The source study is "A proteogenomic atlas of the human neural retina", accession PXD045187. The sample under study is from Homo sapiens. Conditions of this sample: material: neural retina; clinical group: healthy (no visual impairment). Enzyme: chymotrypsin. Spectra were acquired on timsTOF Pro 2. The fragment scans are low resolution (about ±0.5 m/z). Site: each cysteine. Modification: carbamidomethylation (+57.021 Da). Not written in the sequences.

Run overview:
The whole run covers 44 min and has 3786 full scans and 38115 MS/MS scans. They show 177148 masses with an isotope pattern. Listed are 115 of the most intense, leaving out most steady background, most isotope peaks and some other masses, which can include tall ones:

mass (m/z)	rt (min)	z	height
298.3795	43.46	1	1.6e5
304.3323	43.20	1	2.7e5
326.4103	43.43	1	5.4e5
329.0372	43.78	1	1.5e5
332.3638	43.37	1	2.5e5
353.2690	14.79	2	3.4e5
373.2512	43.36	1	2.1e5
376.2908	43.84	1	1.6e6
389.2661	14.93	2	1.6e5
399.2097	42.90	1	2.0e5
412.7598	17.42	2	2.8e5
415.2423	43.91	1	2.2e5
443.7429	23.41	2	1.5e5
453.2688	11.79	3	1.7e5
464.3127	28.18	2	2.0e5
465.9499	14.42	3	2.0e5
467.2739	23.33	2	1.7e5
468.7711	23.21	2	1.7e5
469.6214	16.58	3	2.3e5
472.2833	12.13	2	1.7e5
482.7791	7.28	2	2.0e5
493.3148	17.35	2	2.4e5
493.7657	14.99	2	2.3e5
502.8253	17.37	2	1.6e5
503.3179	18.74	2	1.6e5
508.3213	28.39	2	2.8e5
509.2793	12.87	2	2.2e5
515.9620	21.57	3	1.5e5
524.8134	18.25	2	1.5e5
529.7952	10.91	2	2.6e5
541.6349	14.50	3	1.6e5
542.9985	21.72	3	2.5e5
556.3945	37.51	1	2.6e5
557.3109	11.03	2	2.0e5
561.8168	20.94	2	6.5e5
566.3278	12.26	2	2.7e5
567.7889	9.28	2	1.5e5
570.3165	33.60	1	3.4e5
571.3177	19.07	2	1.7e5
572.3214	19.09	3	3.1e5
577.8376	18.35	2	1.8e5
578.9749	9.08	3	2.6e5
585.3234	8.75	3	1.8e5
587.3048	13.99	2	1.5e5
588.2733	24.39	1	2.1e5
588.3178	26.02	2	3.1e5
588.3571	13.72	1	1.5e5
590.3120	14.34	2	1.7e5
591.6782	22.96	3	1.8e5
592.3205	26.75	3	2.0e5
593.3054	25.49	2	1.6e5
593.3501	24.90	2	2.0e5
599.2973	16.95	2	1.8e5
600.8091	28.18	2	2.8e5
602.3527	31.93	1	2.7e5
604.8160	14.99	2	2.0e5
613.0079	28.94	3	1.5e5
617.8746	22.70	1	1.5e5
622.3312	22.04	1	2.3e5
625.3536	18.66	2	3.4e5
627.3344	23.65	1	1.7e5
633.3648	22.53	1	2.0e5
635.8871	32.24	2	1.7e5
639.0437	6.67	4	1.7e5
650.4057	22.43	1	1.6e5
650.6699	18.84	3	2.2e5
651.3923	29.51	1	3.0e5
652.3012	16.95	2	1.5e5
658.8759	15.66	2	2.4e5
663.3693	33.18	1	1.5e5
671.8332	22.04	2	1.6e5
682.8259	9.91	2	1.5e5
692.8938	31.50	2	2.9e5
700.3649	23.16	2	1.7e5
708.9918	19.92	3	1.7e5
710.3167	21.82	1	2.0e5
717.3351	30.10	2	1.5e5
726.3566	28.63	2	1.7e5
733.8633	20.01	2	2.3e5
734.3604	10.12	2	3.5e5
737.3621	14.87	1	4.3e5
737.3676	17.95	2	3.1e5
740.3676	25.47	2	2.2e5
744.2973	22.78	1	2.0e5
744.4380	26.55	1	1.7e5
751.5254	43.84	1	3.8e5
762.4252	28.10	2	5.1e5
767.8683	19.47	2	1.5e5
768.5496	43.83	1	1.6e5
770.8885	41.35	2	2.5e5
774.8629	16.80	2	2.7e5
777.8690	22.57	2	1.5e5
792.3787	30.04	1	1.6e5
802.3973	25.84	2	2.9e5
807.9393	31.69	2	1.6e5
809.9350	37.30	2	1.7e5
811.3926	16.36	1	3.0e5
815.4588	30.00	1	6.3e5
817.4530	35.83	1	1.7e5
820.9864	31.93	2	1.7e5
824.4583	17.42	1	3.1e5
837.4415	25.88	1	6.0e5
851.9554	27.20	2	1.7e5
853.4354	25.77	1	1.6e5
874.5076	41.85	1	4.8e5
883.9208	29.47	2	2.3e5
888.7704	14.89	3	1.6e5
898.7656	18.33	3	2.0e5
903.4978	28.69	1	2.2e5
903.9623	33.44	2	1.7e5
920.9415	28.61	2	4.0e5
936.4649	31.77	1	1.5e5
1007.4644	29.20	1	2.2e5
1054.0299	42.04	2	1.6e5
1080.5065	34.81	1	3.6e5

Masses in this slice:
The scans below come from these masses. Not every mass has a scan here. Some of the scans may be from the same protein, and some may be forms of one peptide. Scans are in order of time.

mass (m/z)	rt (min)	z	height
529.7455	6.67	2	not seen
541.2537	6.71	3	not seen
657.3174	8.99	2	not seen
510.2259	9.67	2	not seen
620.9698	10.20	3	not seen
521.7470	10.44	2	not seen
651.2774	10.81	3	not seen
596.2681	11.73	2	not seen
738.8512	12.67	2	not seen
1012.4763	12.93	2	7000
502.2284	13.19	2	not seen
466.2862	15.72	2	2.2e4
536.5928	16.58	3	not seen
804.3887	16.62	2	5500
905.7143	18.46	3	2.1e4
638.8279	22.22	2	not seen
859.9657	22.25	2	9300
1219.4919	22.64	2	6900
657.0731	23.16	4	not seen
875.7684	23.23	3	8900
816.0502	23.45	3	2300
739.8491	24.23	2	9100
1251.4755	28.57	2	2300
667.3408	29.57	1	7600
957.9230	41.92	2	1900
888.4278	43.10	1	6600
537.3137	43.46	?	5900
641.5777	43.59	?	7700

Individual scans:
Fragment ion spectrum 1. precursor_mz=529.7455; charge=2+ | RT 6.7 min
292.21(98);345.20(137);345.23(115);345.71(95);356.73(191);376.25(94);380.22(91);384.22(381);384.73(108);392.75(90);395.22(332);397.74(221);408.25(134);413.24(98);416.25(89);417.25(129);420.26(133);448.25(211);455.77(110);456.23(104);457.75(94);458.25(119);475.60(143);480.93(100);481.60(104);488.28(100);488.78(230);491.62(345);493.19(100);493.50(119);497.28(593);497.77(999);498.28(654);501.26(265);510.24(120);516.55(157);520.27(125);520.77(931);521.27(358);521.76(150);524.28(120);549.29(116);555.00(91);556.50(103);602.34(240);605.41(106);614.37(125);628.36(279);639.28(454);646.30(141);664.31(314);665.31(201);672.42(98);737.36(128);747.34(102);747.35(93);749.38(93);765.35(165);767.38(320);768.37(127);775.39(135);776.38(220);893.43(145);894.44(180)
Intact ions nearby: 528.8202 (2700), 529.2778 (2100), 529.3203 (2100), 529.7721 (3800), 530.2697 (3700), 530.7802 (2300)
Peaks accounted for:
  395.22 y3 +TKM(+15.99)
  510.24 y4 +D
  639.28 y5 +E
  767.38 y6 +K
  384.22 y6^2
  457.75 y7^2 +F
  501.26 y8^2 +S
  292.21 b3 +GSF
  420.26 b4 +K
  549.29 b5 +E
  664.31 b6 +D
  765.35 b7 +T
  893.43 b8 +K
  493.19 y4-NH3
  749.38 y6-H2O
  646.30 b6-H2O
  747.34 b7-H2O
  520.77 precursor-H2O^2
  768.37 y6 13C
Candidates:
1. GSFKEDTKM(+15.99) (99%)
Source protein: Microtubule-associated protein 1B (MAP1B, P46821)

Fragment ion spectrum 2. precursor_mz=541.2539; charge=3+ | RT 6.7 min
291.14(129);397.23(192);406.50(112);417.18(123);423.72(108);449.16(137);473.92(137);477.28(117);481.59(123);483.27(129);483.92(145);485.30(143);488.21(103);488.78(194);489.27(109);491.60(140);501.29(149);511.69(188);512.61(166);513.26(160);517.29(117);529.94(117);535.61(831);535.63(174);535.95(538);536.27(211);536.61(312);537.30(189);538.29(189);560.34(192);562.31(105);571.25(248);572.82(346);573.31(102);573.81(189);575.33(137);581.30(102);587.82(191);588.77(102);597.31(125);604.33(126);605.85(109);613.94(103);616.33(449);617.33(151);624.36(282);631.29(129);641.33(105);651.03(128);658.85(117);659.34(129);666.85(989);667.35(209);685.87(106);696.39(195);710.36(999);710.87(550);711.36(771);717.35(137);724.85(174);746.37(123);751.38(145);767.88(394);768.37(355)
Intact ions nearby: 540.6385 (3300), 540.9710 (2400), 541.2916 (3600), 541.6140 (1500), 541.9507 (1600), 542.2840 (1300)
Peaks accounted for:
  417.18 y3 +TCH
  488.21 y4 +A
  717.35 y6 +KT
  423.72 y7^2 +E
  572.82 y10^2 +AVK
  616.33 y11^2 +S
  666.85 y12^2 +T
  710.36 y13^2 +S
  767.88 y14^2 +D
  517.29 b10^2
  535.61 precursor-H2O^3
Candidates:
1. SDSTSAVKEKTATCH (99%)
Source protein: Microtubule-associated protein 1B (MAP1B, P46821)

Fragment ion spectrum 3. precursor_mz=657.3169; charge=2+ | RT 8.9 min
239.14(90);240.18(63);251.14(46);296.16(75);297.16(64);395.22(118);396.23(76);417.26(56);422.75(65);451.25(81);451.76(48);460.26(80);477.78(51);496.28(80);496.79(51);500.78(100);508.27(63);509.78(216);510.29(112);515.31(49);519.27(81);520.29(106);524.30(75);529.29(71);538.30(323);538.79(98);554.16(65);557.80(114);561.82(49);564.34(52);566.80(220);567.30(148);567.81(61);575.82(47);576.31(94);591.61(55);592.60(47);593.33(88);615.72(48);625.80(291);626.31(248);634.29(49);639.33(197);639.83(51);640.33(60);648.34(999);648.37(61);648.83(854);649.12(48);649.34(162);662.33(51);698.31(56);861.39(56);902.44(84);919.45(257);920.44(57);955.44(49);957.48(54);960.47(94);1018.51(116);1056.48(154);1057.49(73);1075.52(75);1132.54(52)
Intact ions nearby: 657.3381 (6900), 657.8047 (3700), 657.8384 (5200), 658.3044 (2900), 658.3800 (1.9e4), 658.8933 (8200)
Peaks accounted for:
  239.14 y2 +GY
  296.16 y3 +G
  395.22 y4 +V
  510.29 y5 +D
  698.31 y7 +TS
  955.44 y9 +TR
  1056.48 y10 +T
  460.26 b4
  919.45 b8
  1018.51 b9 +V
  509.78 b9^2
  1075.52 b10 +G
  538.30 b10^2
  1132.54 b11 +G
  566.80 b11^2
  902.44 b8-NH3
  648.34 precursor-H2O^2
  920.44 b8 13C
Candidates:
1. EKTTRTSDVGGY (99%)
Source protein: Microtubule-associated protein 1B (MAP1B, P46821)

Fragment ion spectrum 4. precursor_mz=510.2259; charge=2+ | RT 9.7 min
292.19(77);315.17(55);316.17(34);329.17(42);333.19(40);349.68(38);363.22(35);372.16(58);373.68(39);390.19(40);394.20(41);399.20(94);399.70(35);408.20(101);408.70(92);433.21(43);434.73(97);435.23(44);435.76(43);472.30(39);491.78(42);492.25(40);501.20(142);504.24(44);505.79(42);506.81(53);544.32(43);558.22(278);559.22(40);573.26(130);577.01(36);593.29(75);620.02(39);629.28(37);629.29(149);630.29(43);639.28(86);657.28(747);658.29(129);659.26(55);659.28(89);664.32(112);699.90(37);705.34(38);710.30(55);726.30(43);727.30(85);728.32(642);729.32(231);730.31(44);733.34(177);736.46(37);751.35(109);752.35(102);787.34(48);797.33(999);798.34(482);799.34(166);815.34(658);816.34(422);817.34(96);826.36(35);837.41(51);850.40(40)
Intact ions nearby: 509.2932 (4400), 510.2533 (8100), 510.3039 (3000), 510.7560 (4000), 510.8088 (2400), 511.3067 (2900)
Peaks accounted for:
  292.19 y3 +SVS
  363.22 y4 +A
  372.16 b3 +SHM(+15.99)
  501.20 b4 +E
  558.22 b5 +G
  657.28 b6 +V
  728.32 b7 +A
  815.34 b8 +S
  408.20 b8^2
  639.28 b6-H2O
  710.30 b7-H2O
  797.33 b8-H2O
  629.29 a6
  787.34 a8
  559.22 b5 13C
  658.29 b6 13C
  729.32 b7 13C
  798.34 b8-H2O 13C
  816.34 b8 13C
Candidates:
1. SHM(+15.99)EGVASVS (98%)
Source protein: Microtubule-associated protein 1B (MAP1B, P46821)

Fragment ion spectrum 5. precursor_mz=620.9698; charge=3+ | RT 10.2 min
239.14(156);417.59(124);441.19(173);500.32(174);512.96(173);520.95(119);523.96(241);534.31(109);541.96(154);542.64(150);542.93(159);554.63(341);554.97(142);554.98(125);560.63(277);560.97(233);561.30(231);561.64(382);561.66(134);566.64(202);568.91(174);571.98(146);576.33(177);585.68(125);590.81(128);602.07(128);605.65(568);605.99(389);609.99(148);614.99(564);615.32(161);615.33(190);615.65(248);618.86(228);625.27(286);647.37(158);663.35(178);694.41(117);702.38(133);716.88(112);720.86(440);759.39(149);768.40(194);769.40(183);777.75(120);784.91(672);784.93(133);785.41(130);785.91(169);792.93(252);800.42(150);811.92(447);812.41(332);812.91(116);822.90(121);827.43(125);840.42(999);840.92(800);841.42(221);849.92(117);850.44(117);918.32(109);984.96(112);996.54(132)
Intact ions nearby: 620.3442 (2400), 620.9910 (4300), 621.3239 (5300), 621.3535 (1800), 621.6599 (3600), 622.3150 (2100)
Peaks accounted for:
  239.14 y2 +GY
  441.19 y4 +DS
  625.27 y6 +PS
  720.86 y13^2
  784.91 y14^2 +K
  534.31 b4
  663.35 b5 +E
  618.86 b10^2
  768.40 b13^2 +PSD
  811.92 b14^2 +S
  840.42 y8 or b15^2
  614.99 precursor-H2O^3
Candidates:
1. YEKIERTTKSPSDSGY (99%)
Source protein: Microtubule-associated protein 1B (MAP1B, P46821)

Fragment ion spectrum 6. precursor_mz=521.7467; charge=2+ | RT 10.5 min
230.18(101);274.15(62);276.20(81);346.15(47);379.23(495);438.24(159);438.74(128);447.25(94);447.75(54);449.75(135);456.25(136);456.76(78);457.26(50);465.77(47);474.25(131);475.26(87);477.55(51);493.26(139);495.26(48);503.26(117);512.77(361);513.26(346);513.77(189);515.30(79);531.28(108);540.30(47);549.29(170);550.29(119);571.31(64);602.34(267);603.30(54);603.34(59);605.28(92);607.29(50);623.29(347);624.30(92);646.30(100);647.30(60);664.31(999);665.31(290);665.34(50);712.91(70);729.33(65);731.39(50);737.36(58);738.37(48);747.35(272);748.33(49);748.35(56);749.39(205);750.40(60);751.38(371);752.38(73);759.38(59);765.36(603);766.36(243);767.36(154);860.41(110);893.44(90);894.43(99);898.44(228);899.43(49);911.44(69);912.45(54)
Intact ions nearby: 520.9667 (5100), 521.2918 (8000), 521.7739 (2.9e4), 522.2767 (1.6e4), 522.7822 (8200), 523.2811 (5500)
Relative to scan 1, the neutral mass is about 16.00 Da lighter. The peaks in common include that scan's b5, b6, b7 and b8. Moved by the same mass, divided by the ion's charge: scan 1's y3 to 379.23, y5 to 623.29, y6 to 751.38, y7^2 to 449.75, y8^2 to 493.26.
Peaks accounted for:
  379.23 y3 +TKM
  623.29 y5 +ED
  751.38 y6 +K
  898.44 y7 +F
  449.75 y7^2
  493.26 y8^2 +S
  549.29 b5
  664.31 b6 +D
  765.36 b7 +T
  893.44 b8 +K
  447.25 b8^2
  605.28 y5-H2O
  274.15 b3-H2O
  531.28 b5-H2O
  646.30 b6-H2O
  747.35 b7-H2O
  737.36 a7
  512.77 precursor-H2O^2
  624.30 y5 13C
  665.31 b6 13C
  752.38 y6 13C
  766.36 b7 13C
  899.43 y7 13C
Candidates:
1. GSFKEDTKM (99%)
Source protein: Microtubule-associated protein 1B (MAP1B, P46821)

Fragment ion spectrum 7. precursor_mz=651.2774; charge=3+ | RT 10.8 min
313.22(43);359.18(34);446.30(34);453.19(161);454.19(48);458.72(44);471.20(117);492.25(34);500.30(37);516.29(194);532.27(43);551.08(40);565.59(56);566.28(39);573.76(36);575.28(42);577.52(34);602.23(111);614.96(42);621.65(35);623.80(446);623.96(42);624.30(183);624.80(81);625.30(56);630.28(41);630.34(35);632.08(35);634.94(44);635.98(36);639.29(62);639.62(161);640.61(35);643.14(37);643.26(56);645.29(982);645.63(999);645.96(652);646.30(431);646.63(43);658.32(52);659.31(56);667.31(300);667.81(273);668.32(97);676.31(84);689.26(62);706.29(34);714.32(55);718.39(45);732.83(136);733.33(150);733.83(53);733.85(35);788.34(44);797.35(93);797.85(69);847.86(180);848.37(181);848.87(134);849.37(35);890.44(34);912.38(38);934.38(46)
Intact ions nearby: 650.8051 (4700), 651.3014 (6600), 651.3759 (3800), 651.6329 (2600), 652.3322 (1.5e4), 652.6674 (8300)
Peaks accounted for:
  516.29 y4
  676.31 y5 +C
  934.38 y7 +EE
  575.28 y9^2 +SK
  623.80 y10^2 +P
  667.31 y11^2 +S
  732.83 y12^2 +M
  797.35 y13^2 +E
  847.86 y14^2 +T
  912.38 y15^2 +E
  359.18 b3 +QET
  706.29 b6 +EMS
  890.44 b8 +PS
  471.20 b4-NH3
  602.23 b5-NH3
  645.63 precursor-H2O^3
Candidates:
1. QETEMSPSKEECPRPM(+15.99) (99%)
Source protein: Microtubule-associated protein 1B (MAP1B, P46821)

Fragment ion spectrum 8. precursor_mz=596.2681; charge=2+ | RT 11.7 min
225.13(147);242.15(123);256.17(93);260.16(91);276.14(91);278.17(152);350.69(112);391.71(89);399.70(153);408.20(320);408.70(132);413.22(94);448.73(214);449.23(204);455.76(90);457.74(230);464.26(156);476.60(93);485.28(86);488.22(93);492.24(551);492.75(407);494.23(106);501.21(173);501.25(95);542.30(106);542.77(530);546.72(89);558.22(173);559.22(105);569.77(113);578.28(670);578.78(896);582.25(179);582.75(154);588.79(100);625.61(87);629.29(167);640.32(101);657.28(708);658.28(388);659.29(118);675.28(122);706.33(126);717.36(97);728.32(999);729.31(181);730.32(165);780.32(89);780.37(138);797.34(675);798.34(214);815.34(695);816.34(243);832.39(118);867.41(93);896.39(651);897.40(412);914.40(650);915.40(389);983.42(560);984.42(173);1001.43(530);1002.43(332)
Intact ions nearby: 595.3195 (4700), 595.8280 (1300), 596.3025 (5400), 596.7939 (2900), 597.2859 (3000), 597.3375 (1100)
Relative to scan 4, the neutral mass is about 172.08 Da heavier. Shared peaks include that scan's b4, b5, b6, b7, b8 and b8^2. Shifted by that mass: that scan's y3 to 464.26 (y5 here).
Peaks accounted for:
  278.17 y3 +STA
  464.26 y5 +SV
  225.13 b2 +SH
  501.21 b4 +M(+15.99)E
  558.22 b5 +G
  657.28 b6 +V
  728.32 b7 +A
  815.34 b8 +S
  408.20 b8^2
  914.40 b9 +V
  1001.43 b10 +S
  260.16 y3-H2O
  797.34 b8-H2O
  896.39 b9-H2O
  983.42 b10-H2O
  629.29 a6
  658.28 b6 13C
  729.31 b7 13C
  798.34 b8-H2O 13C
  816.34 b8 13C
  897.40 b9-H2O 13C
  915.40 b9 13C
  984.42 b10-H2O 13C
  1002.43 b10 13C
Candidates:
1. SHM(+15.99)EGVASVSTA (99%)
Source protein: Microtubule-associated protein 1B (MAP1B, P46821)

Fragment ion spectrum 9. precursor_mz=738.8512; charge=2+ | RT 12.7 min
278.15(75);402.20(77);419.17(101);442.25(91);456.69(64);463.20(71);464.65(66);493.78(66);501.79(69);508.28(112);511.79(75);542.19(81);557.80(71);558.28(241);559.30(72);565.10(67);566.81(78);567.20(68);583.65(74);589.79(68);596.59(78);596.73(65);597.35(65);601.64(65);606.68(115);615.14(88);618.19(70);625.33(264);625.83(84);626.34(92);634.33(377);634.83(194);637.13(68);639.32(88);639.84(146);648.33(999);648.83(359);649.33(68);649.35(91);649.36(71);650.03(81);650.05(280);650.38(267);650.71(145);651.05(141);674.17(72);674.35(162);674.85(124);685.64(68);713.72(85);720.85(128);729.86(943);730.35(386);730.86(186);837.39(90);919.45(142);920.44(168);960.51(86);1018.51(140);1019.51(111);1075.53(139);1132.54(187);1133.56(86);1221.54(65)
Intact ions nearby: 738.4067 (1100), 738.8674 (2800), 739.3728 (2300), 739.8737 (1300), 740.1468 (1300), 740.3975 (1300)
Compared with scan 3, this peptide measures about 163.07 Da heavier. The peaks in common include scan 3's b8, b9, b10, b11 and b11^2. Moved by the same mass: scan 3's y2 to 402.20 (y3 here), y4 to 558.28 (y5 here).
Peaks accounted for:
  402.20 y3 +GYY
  558.28 y5 +VG
  674.35 y12^2
  919.45 b8
  1018.51 b9 +V
  1075.53 b10 +G
  1132.54 b11 +G
  566.81 b11^2
  648.33 b12^2 +Y
  442.25 b4-H2O
  729.86 precursor-H2O^2
  559.30 y5 13C
  1019.51 b9 13C
  1133.56 b11 13C
Candidates:
1. EKTTRTSDVGGYY (99%)
Source protein: Microtubule-associated protein 1B (MAP1B, P46821)

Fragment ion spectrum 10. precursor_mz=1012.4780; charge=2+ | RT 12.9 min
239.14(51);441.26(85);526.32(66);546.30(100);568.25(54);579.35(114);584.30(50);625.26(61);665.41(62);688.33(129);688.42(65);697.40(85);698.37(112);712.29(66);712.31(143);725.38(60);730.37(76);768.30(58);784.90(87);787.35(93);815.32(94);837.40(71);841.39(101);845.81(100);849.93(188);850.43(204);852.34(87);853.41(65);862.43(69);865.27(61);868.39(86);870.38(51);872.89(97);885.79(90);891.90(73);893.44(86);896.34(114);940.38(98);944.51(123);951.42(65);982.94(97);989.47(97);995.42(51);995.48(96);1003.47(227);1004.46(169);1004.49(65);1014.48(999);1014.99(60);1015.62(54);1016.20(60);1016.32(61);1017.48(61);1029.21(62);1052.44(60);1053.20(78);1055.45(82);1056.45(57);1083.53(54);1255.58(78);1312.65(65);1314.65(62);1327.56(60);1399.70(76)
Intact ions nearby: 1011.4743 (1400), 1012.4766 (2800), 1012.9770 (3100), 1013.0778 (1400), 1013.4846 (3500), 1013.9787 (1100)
Compared with scan 5, this peptide measures about 163.05 Da heavier. Recurring here: that scan's y2, y4, y6 and y14^2. Shifted by that mass, divided by the ion's charge: that scan's b4 to 697.40 (b5 here), b14^2 to 893.44 (b15^2 here).
Peaks accounted for:
  239.14 y2 +GY
  441.26 y4 +DS
  625.26 y6 +PS
  712.31 y7 +S
  1327.56 y12
  784.90 y14^2 +KI
  584.30 b4
  697.40 b5 +I
  1083.53 b8 +ERT
  1312.65 b10 +TK
  1399.70 b11 +S
  893.44 b15^2
  1003.47 precursor-H2O^2
Candidates:
1. YYEKIERTTKSPSDSGY (99%)
Source protein: Microtubule-associated protein 1B (MAP1B, P46821)

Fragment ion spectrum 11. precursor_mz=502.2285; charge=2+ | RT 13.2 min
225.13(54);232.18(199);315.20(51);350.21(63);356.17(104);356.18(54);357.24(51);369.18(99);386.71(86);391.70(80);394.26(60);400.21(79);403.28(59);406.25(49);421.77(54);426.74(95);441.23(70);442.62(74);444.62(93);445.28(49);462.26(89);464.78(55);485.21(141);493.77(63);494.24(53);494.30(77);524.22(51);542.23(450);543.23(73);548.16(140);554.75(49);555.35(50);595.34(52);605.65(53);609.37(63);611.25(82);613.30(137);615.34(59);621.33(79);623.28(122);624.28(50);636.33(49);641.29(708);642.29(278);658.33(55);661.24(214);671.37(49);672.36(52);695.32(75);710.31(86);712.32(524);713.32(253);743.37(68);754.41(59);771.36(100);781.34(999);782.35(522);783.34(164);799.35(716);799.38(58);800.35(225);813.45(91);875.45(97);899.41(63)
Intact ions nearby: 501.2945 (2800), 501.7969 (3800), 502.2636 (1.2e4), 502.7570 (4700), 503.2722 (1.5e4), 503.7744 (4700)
Relative to scan 4, this peptide measures about 15.99 Da lighter. Moved by the same mass: scan 4's b3 to 356.17, b4 to 485.21, b5 to 542.23, b6 to 641.29, b7 to 712.32.
Peaks accounted for:
  462.26 y5
  225.13 b2 +SH
  356.17 b3 +M
  485.21 b4 +E
  542.23 b5 +G
  641.29 b6 +V
  712.32 b7 +A
  799.35 b8 +S
  524.22 b5-H2O
  623.28 b6-H2O
  781.34 b8-H2O
  613.30 a6
  771.36 a8
  543.23 b5 13C
  624.28 b6-H2O 13C
  642.29 b6 13C
  713.32 b7 13C
  782.35 b8-H2O 13C
Candidates:
1. SHMEGVASVS (99%)
Source protein: Microtubule-associated protein 1B (MAP1B, P46821)

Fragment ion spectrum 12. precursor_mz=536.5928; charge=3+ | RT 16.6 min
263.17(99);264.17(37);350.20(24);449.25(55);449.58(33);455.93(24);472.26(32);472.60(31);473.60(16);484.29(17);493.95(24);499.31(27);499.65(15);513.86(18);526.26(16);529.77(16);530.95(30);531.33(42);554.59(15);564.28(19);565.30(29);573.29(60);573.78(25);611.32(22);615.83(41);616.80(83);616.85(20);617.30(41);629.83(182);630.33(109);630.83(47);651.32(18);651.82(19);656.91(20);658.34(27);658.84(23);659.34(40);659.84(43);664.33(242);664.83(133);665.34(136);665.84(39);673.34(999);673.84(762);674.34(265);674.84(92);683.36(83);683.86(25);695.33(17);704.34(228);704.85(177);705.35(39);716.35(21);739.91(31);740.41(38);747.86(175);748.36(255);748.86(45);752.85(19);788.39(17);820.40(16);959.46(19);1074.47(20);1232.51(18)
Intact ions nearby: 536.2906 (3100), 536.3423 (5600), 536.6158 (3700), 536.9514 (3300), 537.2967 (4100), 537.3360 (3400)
Peaks accounted for:
  263.17 y2 +PF
  350.20 y3 +S
  820.40 y8
  611.32 y12^2
  704.34 y14^2 +AD
  747.86 y15^2 +S
  630.33 b6
  788.39 b8 +AS
  565.30 b12^2
  629.83 b13^2 +E
  673.34 b14^2 +S
  659.84 y13-H2O^2
  683.36 b7-H2O
  664.33 b14-H2O^2
Candidates:
1. LSADDKASGRGAESPF (99%)
Source protein: Microtubule-associated protein 1B (MAP1B, P46821)

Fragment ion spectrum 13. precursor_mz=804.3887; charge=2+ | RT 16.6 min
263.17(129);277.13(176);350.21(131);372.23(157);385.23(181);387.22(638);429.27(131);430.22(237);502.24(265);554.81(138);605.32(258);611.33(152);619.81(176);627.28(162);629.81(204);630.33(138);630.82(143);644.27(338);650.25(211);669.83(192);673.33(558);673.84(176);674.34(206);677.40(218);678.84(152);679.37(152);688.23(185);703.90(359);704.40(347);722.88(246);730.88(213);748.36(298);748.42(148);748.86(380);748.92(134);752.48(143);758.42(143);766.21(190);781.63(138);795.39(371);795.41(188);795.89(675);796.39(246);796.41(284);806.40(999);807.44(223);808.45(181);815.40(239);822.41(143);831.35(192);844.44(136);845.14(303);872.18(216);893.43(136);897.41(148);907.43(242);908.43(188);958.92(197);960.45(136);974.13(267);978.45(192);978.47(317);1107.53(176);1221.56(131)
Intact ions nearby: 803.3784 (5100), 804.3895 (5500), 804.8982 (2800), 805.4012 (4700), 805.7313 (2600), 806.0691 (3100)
Same neutral mass as scan 12, at another charge and at about the same time. The peaks in common include that scan's b6, y2, y3, y12^2 and y14^2.
Peaks accounted for:
  263.17 y2 +PF
  350.21 y3 +S
  907.43 y9
  978.47 y10 +A
  1221.56 y12 +DK
  611.33 y12^2
  704.40 y14^2 +AD
  387.22 b4
  502.24 b5 +D
  630.33 b6 +K
  960.45 y10-H2O
  673.33 a7 or b14^2
  795.39 precursor-H2O^2
Candidates:
1. LSADDKASGRGAESPF (99%)
Source protein: Microtubule-associated protein 1B (MAP1B, P46821)

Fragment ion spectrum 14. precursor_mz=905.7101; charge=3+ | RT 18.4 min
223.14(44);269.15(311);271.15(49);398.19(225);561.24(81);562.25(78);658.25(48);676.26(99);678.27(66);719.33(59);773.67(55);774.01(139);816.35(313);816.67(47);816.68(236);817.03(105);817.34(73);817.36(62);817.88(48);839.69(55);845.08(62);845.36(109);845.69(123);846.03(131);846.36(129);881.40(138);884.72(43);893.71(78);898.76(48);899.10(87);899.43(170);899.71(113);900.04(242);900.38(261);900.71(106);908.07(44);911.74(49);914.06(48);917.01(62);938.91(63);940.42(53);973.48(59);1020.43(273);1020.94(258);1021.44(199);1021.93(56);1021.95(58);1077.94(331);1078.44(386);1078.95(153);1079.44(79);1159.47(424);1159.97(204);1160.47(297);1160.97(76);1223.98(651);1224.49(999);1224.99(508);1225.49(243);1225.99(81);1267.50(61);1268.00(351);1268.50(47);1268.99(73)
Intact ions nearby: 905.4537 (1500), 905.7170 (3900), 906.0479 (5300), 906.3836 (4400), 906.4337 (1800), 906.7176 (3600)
Peaks accounted for:
  269.15 y2 +SY
  398.19 y3 +E
  561.24 y4 +Y
  676.26 y5 +D
  884.72 y14^2
  846.36 b7
  817.03 b14^2
  881.40 b15^2 +E
  938.91 b16^2 +D
  1020.94 b17^2 +Y
  1078.44 b18^2 +D
  1159.47 b19^2 +Y
  1224.49 b20^2 +E
  1268.00 b21^2 +S
  845.69 b21^3
  658.25 y5-H2O
  900.04 precursor-H2O^3
Candidates:
1. AYQKPEETTRSPDEEDYDYESY (90%)
Source protein: Microtubule-associated protein 1B (MAP1B, P46821)

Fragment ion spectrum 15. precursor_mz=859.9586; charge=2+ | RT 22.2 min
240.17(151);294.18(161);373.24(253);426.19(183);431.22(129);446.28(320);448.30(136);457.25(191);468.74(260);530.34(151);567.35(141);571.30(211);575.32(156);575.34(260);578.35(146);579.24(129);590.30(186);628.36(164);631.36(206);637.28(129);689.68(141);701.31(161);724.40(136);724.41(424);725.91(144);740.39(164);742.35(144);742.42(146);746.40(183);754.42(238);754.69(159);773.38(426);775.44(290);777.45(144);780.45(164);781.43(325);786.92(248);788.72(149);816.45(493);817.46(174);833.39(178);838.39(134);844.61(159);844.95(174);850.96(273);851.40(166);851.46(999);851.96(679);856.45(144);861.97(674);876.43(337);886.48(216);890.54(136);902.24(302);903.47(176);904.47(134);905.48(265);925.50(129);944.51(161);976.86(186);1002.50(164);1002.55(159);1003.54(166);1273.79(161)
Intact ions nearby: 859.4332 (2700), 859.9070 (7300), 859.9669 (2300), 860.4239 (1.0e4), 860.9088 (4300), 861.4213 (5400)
Peaks accounted for:
  446.28 y4
  575.34 y5 +E
  775.44 y7 +SL
  903.47 y8 +Q
  1002.50 y9 +V
  724.41 y13^2
  373.24 b4
  816.45 b8
  944.51 b9 +Q
  1273.79 b12 +SLE
  886.48 y8-NH3
  571.30 b6-H2O
  1003.54 a10
  850.96 precursor-H2O^2
  817.46 b8 13C
Candidates:
1. ASLTSEKVQSLEGEKL (99%)
Source protein: Microtubule-associated protein 1B (MAP1B, P46821)

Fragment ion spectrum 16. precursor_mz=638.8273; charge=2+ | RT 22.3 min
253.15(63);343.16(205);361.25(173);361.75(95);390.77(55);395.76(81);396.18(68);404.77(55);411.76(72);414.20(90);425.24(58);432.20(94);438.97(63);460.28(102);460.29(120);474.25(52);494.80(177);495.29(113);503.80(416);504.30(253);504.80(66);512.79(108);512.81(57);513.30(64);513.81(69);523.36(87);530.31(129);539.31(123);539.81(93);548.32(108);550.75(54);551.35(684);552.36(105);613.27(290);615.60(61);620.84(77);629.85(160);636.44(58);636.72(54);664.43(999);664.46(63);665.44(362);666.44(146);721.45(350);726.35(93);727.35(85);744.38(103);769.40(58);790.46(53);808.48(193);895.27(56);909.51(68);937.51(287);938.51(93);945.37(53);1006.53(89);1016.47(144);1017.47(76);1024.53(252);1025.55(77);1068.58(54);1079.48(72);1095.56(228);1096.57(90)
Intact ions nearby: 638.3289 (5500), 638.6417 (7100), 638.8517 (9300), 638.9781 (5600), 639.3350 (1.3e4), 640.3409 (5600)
Peaks accounted for:
  253.15 y2 +AY
  613.27 y6
  726.35 y7 +I
  551.35 b5
  664.43 b6 +I
  721.45 b7 +G
  361.25 b7^2
  808.48 b8 +S
  404.77 b8^2
  937.51 b9 +E
  1024.53 b10 +S
  512.79 b10^2
  1095.56 b11 +A
  548.32 b11^2
  790.46 b8-H2O
  1006.53 b10-H2O
  503.80 b10-H2O^2
  523.36 a5
  636.44 a6
  909.51 a9
  629.85 precursor-H2O^2
  552.36 b5 13C
  938.51 b9 13C
  1025.55 b10 13C
  1096.57 b11 13C
Candidates:
1. RSPPLIGSESAY (99%)
Source protein: Microtubule-associated protein 1B (MAP1B, P46821)

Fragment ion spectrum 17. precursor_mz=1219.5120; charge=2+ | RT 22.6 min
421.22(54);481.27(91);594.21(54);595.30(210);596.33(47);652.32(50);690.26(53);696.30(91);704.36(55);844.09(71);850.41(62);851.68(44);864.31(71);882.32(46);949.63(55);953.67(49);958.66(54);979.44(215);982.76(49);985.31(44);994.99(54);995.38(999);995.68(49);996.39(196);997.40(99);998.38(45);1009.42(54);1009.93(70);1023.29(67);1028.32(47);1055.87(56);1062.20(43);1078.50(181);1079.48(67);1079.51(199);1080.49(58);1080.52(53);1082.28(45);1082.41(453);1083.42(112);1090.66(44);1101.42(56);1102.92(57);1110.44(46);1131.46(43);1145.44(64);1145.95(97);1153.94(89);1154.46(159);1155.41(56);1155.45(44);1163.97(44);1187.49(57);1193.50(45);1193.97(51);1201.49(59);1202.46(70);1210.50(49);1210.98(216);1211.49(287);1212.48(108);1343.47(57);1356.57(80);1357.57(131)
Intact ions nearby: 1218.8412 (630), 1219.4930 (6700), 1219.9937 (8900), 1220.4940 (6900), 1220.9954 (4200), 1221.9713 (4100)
Peaks accounted for:
  421.22 y4
  696.30 y6 +M(+15.99)Q
  995.38 y9 +PSD
  1082.41 y10 +S
  481.27 b4
  595.30 b5 +N
  652.32 b6 +G
  850.41 b8 +PT
  979.44 b9 +E
  1078.50 b10 +V
  1193.50 b11 +D
  1356.57 b12 +Y
  1154.46 b21^2
  1343.47 y12-NH3
  1210.50 precursor-H2O^2
  1211.49 precursor-NH3^2
  596.33 b5 13C
  1079.48 b10 13C
  1083.42 y10 13C
Candidates:
1. HITENGPTEVDYSPSDM(+15.99)QDSSL (99%)
Source protein: Microtubule-associated protein 1B (MAP1B, P46821)

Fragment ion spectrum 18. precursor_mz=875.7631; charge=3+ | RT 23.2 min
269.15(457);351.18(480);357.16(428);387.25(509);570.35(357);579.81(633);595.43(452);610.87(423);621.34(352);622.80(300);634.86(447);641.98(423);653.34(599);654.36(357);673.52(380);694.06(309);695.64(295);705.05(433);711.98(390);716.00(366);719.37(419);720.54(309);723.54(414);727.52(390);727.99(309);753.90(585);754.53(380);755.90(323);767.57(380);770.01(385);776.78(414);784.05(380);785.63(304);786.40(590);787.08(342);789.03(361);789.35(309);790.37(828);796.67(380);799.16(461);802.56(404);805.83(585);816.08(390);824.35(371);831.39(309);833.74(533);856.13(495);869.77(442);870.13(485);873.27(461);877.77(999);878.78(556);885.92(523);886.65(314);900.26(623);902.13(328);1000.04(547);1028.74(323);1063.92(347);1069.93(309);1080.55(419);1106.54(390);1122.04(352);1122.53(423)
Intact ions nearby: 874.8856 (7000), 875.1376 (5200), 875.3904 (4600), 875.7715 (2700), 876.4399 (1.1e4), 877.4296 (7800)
Peaks accounted for:
  269.15 y2 +SY
  786.40 y7
  877.77 y17^2
  1028.74 y20^2 +LST
  570.35 b5
  755.90 b14^2
  869.77 precursor-H2O^3
Candidates:
1. ALNRDLSTPGLEKDSGGKTPGDFSY (90%)
Source protein: Microtubule-associated protein 1B (MAP1B, P46821)

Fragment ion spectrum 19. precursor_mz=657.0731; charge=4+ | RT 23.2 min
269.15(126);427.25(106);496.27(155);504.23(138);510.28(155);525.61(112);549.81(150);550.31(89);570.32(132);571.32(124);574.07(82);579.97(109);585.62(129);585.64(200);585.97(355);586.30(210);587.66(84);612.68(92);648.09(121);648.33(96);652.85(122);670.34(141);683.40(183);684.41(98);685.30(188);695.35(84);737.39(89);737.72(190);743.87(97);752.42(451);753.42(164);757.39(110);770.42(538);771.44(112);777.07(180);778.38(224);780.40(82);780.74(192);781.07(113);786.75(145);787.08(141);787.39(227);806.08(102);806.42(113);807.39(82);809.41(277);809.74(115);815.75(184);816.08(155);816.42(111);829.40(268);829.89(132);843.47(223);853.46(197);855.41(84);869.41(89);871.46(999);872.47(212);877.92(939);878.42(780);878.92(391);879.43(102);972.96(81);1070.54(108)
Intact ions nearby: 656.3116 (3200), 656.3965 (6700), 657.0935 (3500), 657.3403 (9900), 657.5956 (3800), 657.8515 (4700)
Peaks accounted for:
  269.15 y2 +SY
  685.30 y6
  829.40 y16^2
  877.92 y17^2 +P
  585.97 y17^3
  683.40 b6
  770.42 b7 +S
  871.46 b8 +T
  752.42 b7-H2O
  853.46 b8-H2O
  652.85 precursor-H2O^4
  684.41 b6 13C
  753.42 b7-H2O 13C
  771.44 b7 13C
  872.47 b8 13C
Candidates:
1. ALNRDLSTPGLEKDSGGKTPGDFSY (99%)
Source protein: Microtubule-associated protein 1B (MAP1B, P46821)

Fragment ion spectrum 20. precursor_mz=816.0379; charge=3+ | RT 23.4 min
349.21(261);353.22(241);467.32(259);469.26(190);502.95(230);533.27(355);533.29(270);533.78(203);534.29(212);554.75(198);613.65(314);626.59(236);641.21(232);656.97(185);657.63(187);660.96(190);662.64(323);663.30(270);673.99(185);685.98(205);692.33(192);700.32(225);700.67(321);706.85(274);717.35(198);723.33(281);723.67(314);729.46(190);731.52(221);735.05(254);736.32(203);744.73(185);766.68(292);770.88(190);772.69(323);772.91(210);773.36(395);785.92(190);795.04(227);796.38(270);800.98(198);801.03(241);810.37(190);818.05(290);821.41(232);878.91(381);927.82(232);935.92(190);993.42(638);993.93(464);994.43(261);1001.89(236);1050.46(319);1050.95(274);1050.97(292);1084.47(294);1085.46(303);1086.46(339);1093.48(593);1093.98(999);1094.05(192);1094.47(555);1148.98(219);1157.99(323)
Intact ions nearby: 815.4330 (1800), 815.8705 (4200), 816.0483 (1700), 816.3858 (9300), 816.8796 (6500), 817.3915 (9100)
Peaks accounted for:
  353.22 b3 +SHK
  533.27 b9^2
  706.85 b12^2 +PSY
  821.41 b14^2 +TQ
  878.91 b15^2 +D
  935.92 b16^2 +N
  993.42 b17^2 +D
  662.64 b17^3
  1050.46 b18^2 +L
  700.67 b18^3
  1093.98 b19^2 +S
  1157.99 b20^2 +E
  772.69 b20^3
  810.37 precursor-H2O^3
Candidates:
1. SHKIPPM(+15.99)EEPSYTQDNDLSEL (98%)
Source protein: Microtubule-associated protein 1B (MAP1B, P46821)

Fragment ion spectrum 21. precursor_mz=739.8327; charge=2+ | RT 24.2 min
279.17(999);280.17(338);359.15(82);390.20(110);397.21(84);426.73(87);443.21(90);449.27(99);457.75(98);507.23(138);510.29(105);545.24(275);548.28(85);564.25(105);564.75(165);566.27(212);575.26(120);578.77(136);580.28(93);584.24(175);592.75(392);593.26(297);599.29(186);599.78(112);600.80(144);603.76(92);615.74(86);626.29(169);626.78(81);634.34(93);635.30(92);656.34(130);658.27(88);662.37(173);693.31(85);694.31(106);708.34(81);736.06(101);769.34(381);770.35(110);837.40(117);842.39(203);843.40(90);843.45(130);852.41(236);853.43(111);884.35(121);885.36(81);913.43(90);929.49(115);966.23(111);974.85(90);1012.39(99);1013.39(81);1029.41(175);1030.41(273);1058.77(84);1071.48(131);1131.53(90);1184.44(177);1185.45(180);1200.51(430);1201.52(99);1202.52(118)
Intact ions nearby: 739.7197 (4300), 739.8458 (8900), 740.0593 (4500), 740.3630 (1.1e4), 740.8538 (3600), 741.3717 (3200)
Peaks accounted for:
  279.17 y2 +PY
  566.27 y5 +SAE
  708.34 y7 +AA
  656.34 b7
  842.39 b9 +DA
  913.43 b10 +A
  1071.48 b12 +SA
  1200.51 b13 +E
  390.20 y3-H2O
  548.28 y5-H2O
  843.40 b9 13C
  1201.52 b13 13C
Candidates:
1. SSSSPPIDAASAEPY (90%)
Source protein: Microtubule-associated protein 1B (MAP1B, P46821)

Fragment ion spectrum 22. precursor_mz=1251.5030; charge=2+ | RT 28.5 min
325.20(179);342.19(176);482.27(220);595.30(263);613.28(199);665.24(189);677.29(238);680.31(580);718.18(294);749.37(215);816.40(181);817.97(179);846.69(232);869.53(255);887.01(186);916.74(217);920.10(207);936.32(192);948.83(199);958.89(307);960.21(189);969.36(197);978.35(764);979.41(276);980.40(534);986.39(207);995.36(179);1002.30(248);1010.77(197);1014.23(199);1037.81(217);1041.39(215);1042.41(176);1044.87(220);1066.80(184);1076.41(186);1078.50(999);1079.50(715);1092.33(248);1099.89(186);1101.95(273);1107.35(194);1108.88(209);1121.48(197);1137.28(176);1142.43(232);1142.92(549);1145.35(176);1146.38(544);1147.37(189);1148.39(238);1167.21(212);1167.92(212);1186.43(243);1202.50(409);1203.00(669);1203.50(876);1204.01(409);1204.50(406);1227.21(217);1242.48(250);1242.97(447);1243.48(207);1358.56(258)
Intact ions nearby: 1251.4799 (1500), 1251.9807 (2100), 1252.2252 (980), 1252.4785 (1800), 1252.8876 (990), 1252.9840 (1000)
Peaks accounted for:
  680.31 y6
  1146.38 y10
  595.30 b5
  749.37 b7 +GP
  1078.50 b10 +TEV
  1142.92 b20^2
  979.41 y9 or b9
  1203.00 precursor-H3PO4^2
  1242.97 precursor-H2O^2
  1079.50 b10 13C
  1147.37 y10 13C
Candidates:
1. HITENGPTEVDYS(+79.97)PSDMQDSSL (30%)
2. HITENGPTEVDYSPS(+79.97)DMQDSSL (10%)
3. something else (60%)
Source protein: Microtubule-associated protein 1B (MAP1B, P46821), if the peptide is right

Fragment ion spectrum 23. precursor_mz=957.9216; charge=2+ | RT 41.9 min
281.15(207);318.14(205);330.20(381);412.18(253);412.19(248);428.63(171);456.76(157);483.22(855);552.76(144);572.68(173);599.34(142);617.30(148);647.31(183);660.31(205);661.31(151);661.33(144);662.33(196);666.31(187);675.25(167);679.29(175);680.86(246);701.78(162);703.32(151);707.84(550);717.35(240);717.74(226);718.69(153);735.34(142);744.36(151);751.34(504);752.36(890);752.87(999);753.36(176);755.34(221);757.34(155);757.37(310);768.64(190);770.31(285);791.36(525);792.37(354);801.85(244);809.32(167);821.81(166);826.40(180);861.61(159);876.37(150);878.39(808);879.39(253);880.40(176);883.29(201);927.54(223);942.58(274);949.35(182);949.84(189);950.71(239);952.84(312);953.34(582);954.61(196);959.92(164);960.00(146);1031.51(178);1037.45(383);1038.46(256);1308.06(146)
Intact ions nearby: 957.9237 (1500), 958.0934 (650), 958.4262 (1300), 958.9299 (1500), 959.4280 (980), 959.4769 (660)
Peaks accounted for:
  281.15 y2 +DF
  412.18 y3 +M
  483.22 y4 +A
  1037.45 y9
  330.20 b3 +SIE
  662.33 b6 +FGQ
  791.36 b7 +E
  878.39 b8 +S
  879.39 b8 13C
  1038.46 y9 13C
Candidates:
1. SIEFGQESPEQSLAMDF (90%)
Source protein: Microtubule-associated protein 1B (MAP1B, P46821)

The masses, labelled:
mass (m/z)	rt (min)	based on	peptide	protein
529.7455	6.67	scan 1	GSFKEDTKM(+15.99)	MAP1B
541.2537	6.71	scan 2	SDSTSAVKEKTATCH	MAP1B
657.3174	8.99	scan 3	EKTTRTSDVGGY	MAP1B
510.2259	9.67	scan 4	SHM(+15.99)EGVASVS	MAP1B
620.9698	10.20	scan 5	YEKIERTTKSPSDSGY	MAP1B
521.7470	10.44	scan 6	GSFKEDTKM	MAP1B
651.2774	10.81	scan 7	QETEMSPSKEECPRPM(+15.99)	MAP1B
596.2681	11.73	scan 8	SHM(+15.99)EGVASVSTA	MAP1B
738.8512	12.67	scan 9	EKTTRTSDVGGYY	MAP1B
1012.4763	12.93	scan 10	YYEKIERTTKSPSDSGY	MAP1B
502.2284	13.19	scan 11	SHMEGVASVS	MAP1B
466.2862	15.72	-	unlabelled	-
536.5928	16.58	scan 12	LSADDKASGRGAESPF	MAP1B
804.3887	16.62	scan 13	LSADDKASGRGAESPF	MAP1B
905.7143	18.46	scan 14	AYQKPEETTRSPDEEDYDYESY	MAP1B
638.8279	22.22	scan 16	RSPPLIGSESAY	MAP1B
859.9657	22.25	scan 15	ASLTSEKVQSLEGEKL	MAP1B
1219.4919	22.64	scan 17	HITENGPTEVDYSPSDM(+15.99)QDSSL	MAP1B
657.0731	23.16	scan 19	ALNRDLSTPGLEKDSGGKTPGDFSY	MAP1B
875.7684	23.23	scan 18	ALNRDLSTPGLEKDSGGKTPGDFSY	MAP1B
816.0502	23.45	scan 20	SHKIPPM(+15.99)EEPSYTQDNDLSEL	MAP1B
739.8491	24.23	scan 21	SSSSPPIDAASAEPY	MAP1B
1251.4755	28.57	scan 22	HITENGPTEVDYS(+79.97)PSDMQDSSL (only a guess)	MAP1B, if the peptide is right
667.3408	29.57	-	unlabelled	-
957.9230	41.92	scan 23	SIEFGQESPEQSLAMDF	MAP1B
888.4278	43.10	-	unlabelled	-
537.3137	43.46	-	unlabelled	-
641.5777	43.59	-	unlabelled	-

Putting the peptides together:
- Scans 1, 2, 3, 4, 5, 6, 7, 8, 9, 10, 11, 12, 13, 14, 15, 16, 17, 18, 19, 20, 21 and 23: 18 peptides of Microtubule-associated protein 1B (MAP1B, P46821). These scans cover residues 1399-1410, 1414-1429, 1511-1519, 1544-1555, 1602-1617, 1646-1662, 1678-1720, 1763-1778, 1801-1830 and 1846-1921 of its 2468 residues. Scan 22 may belong here too.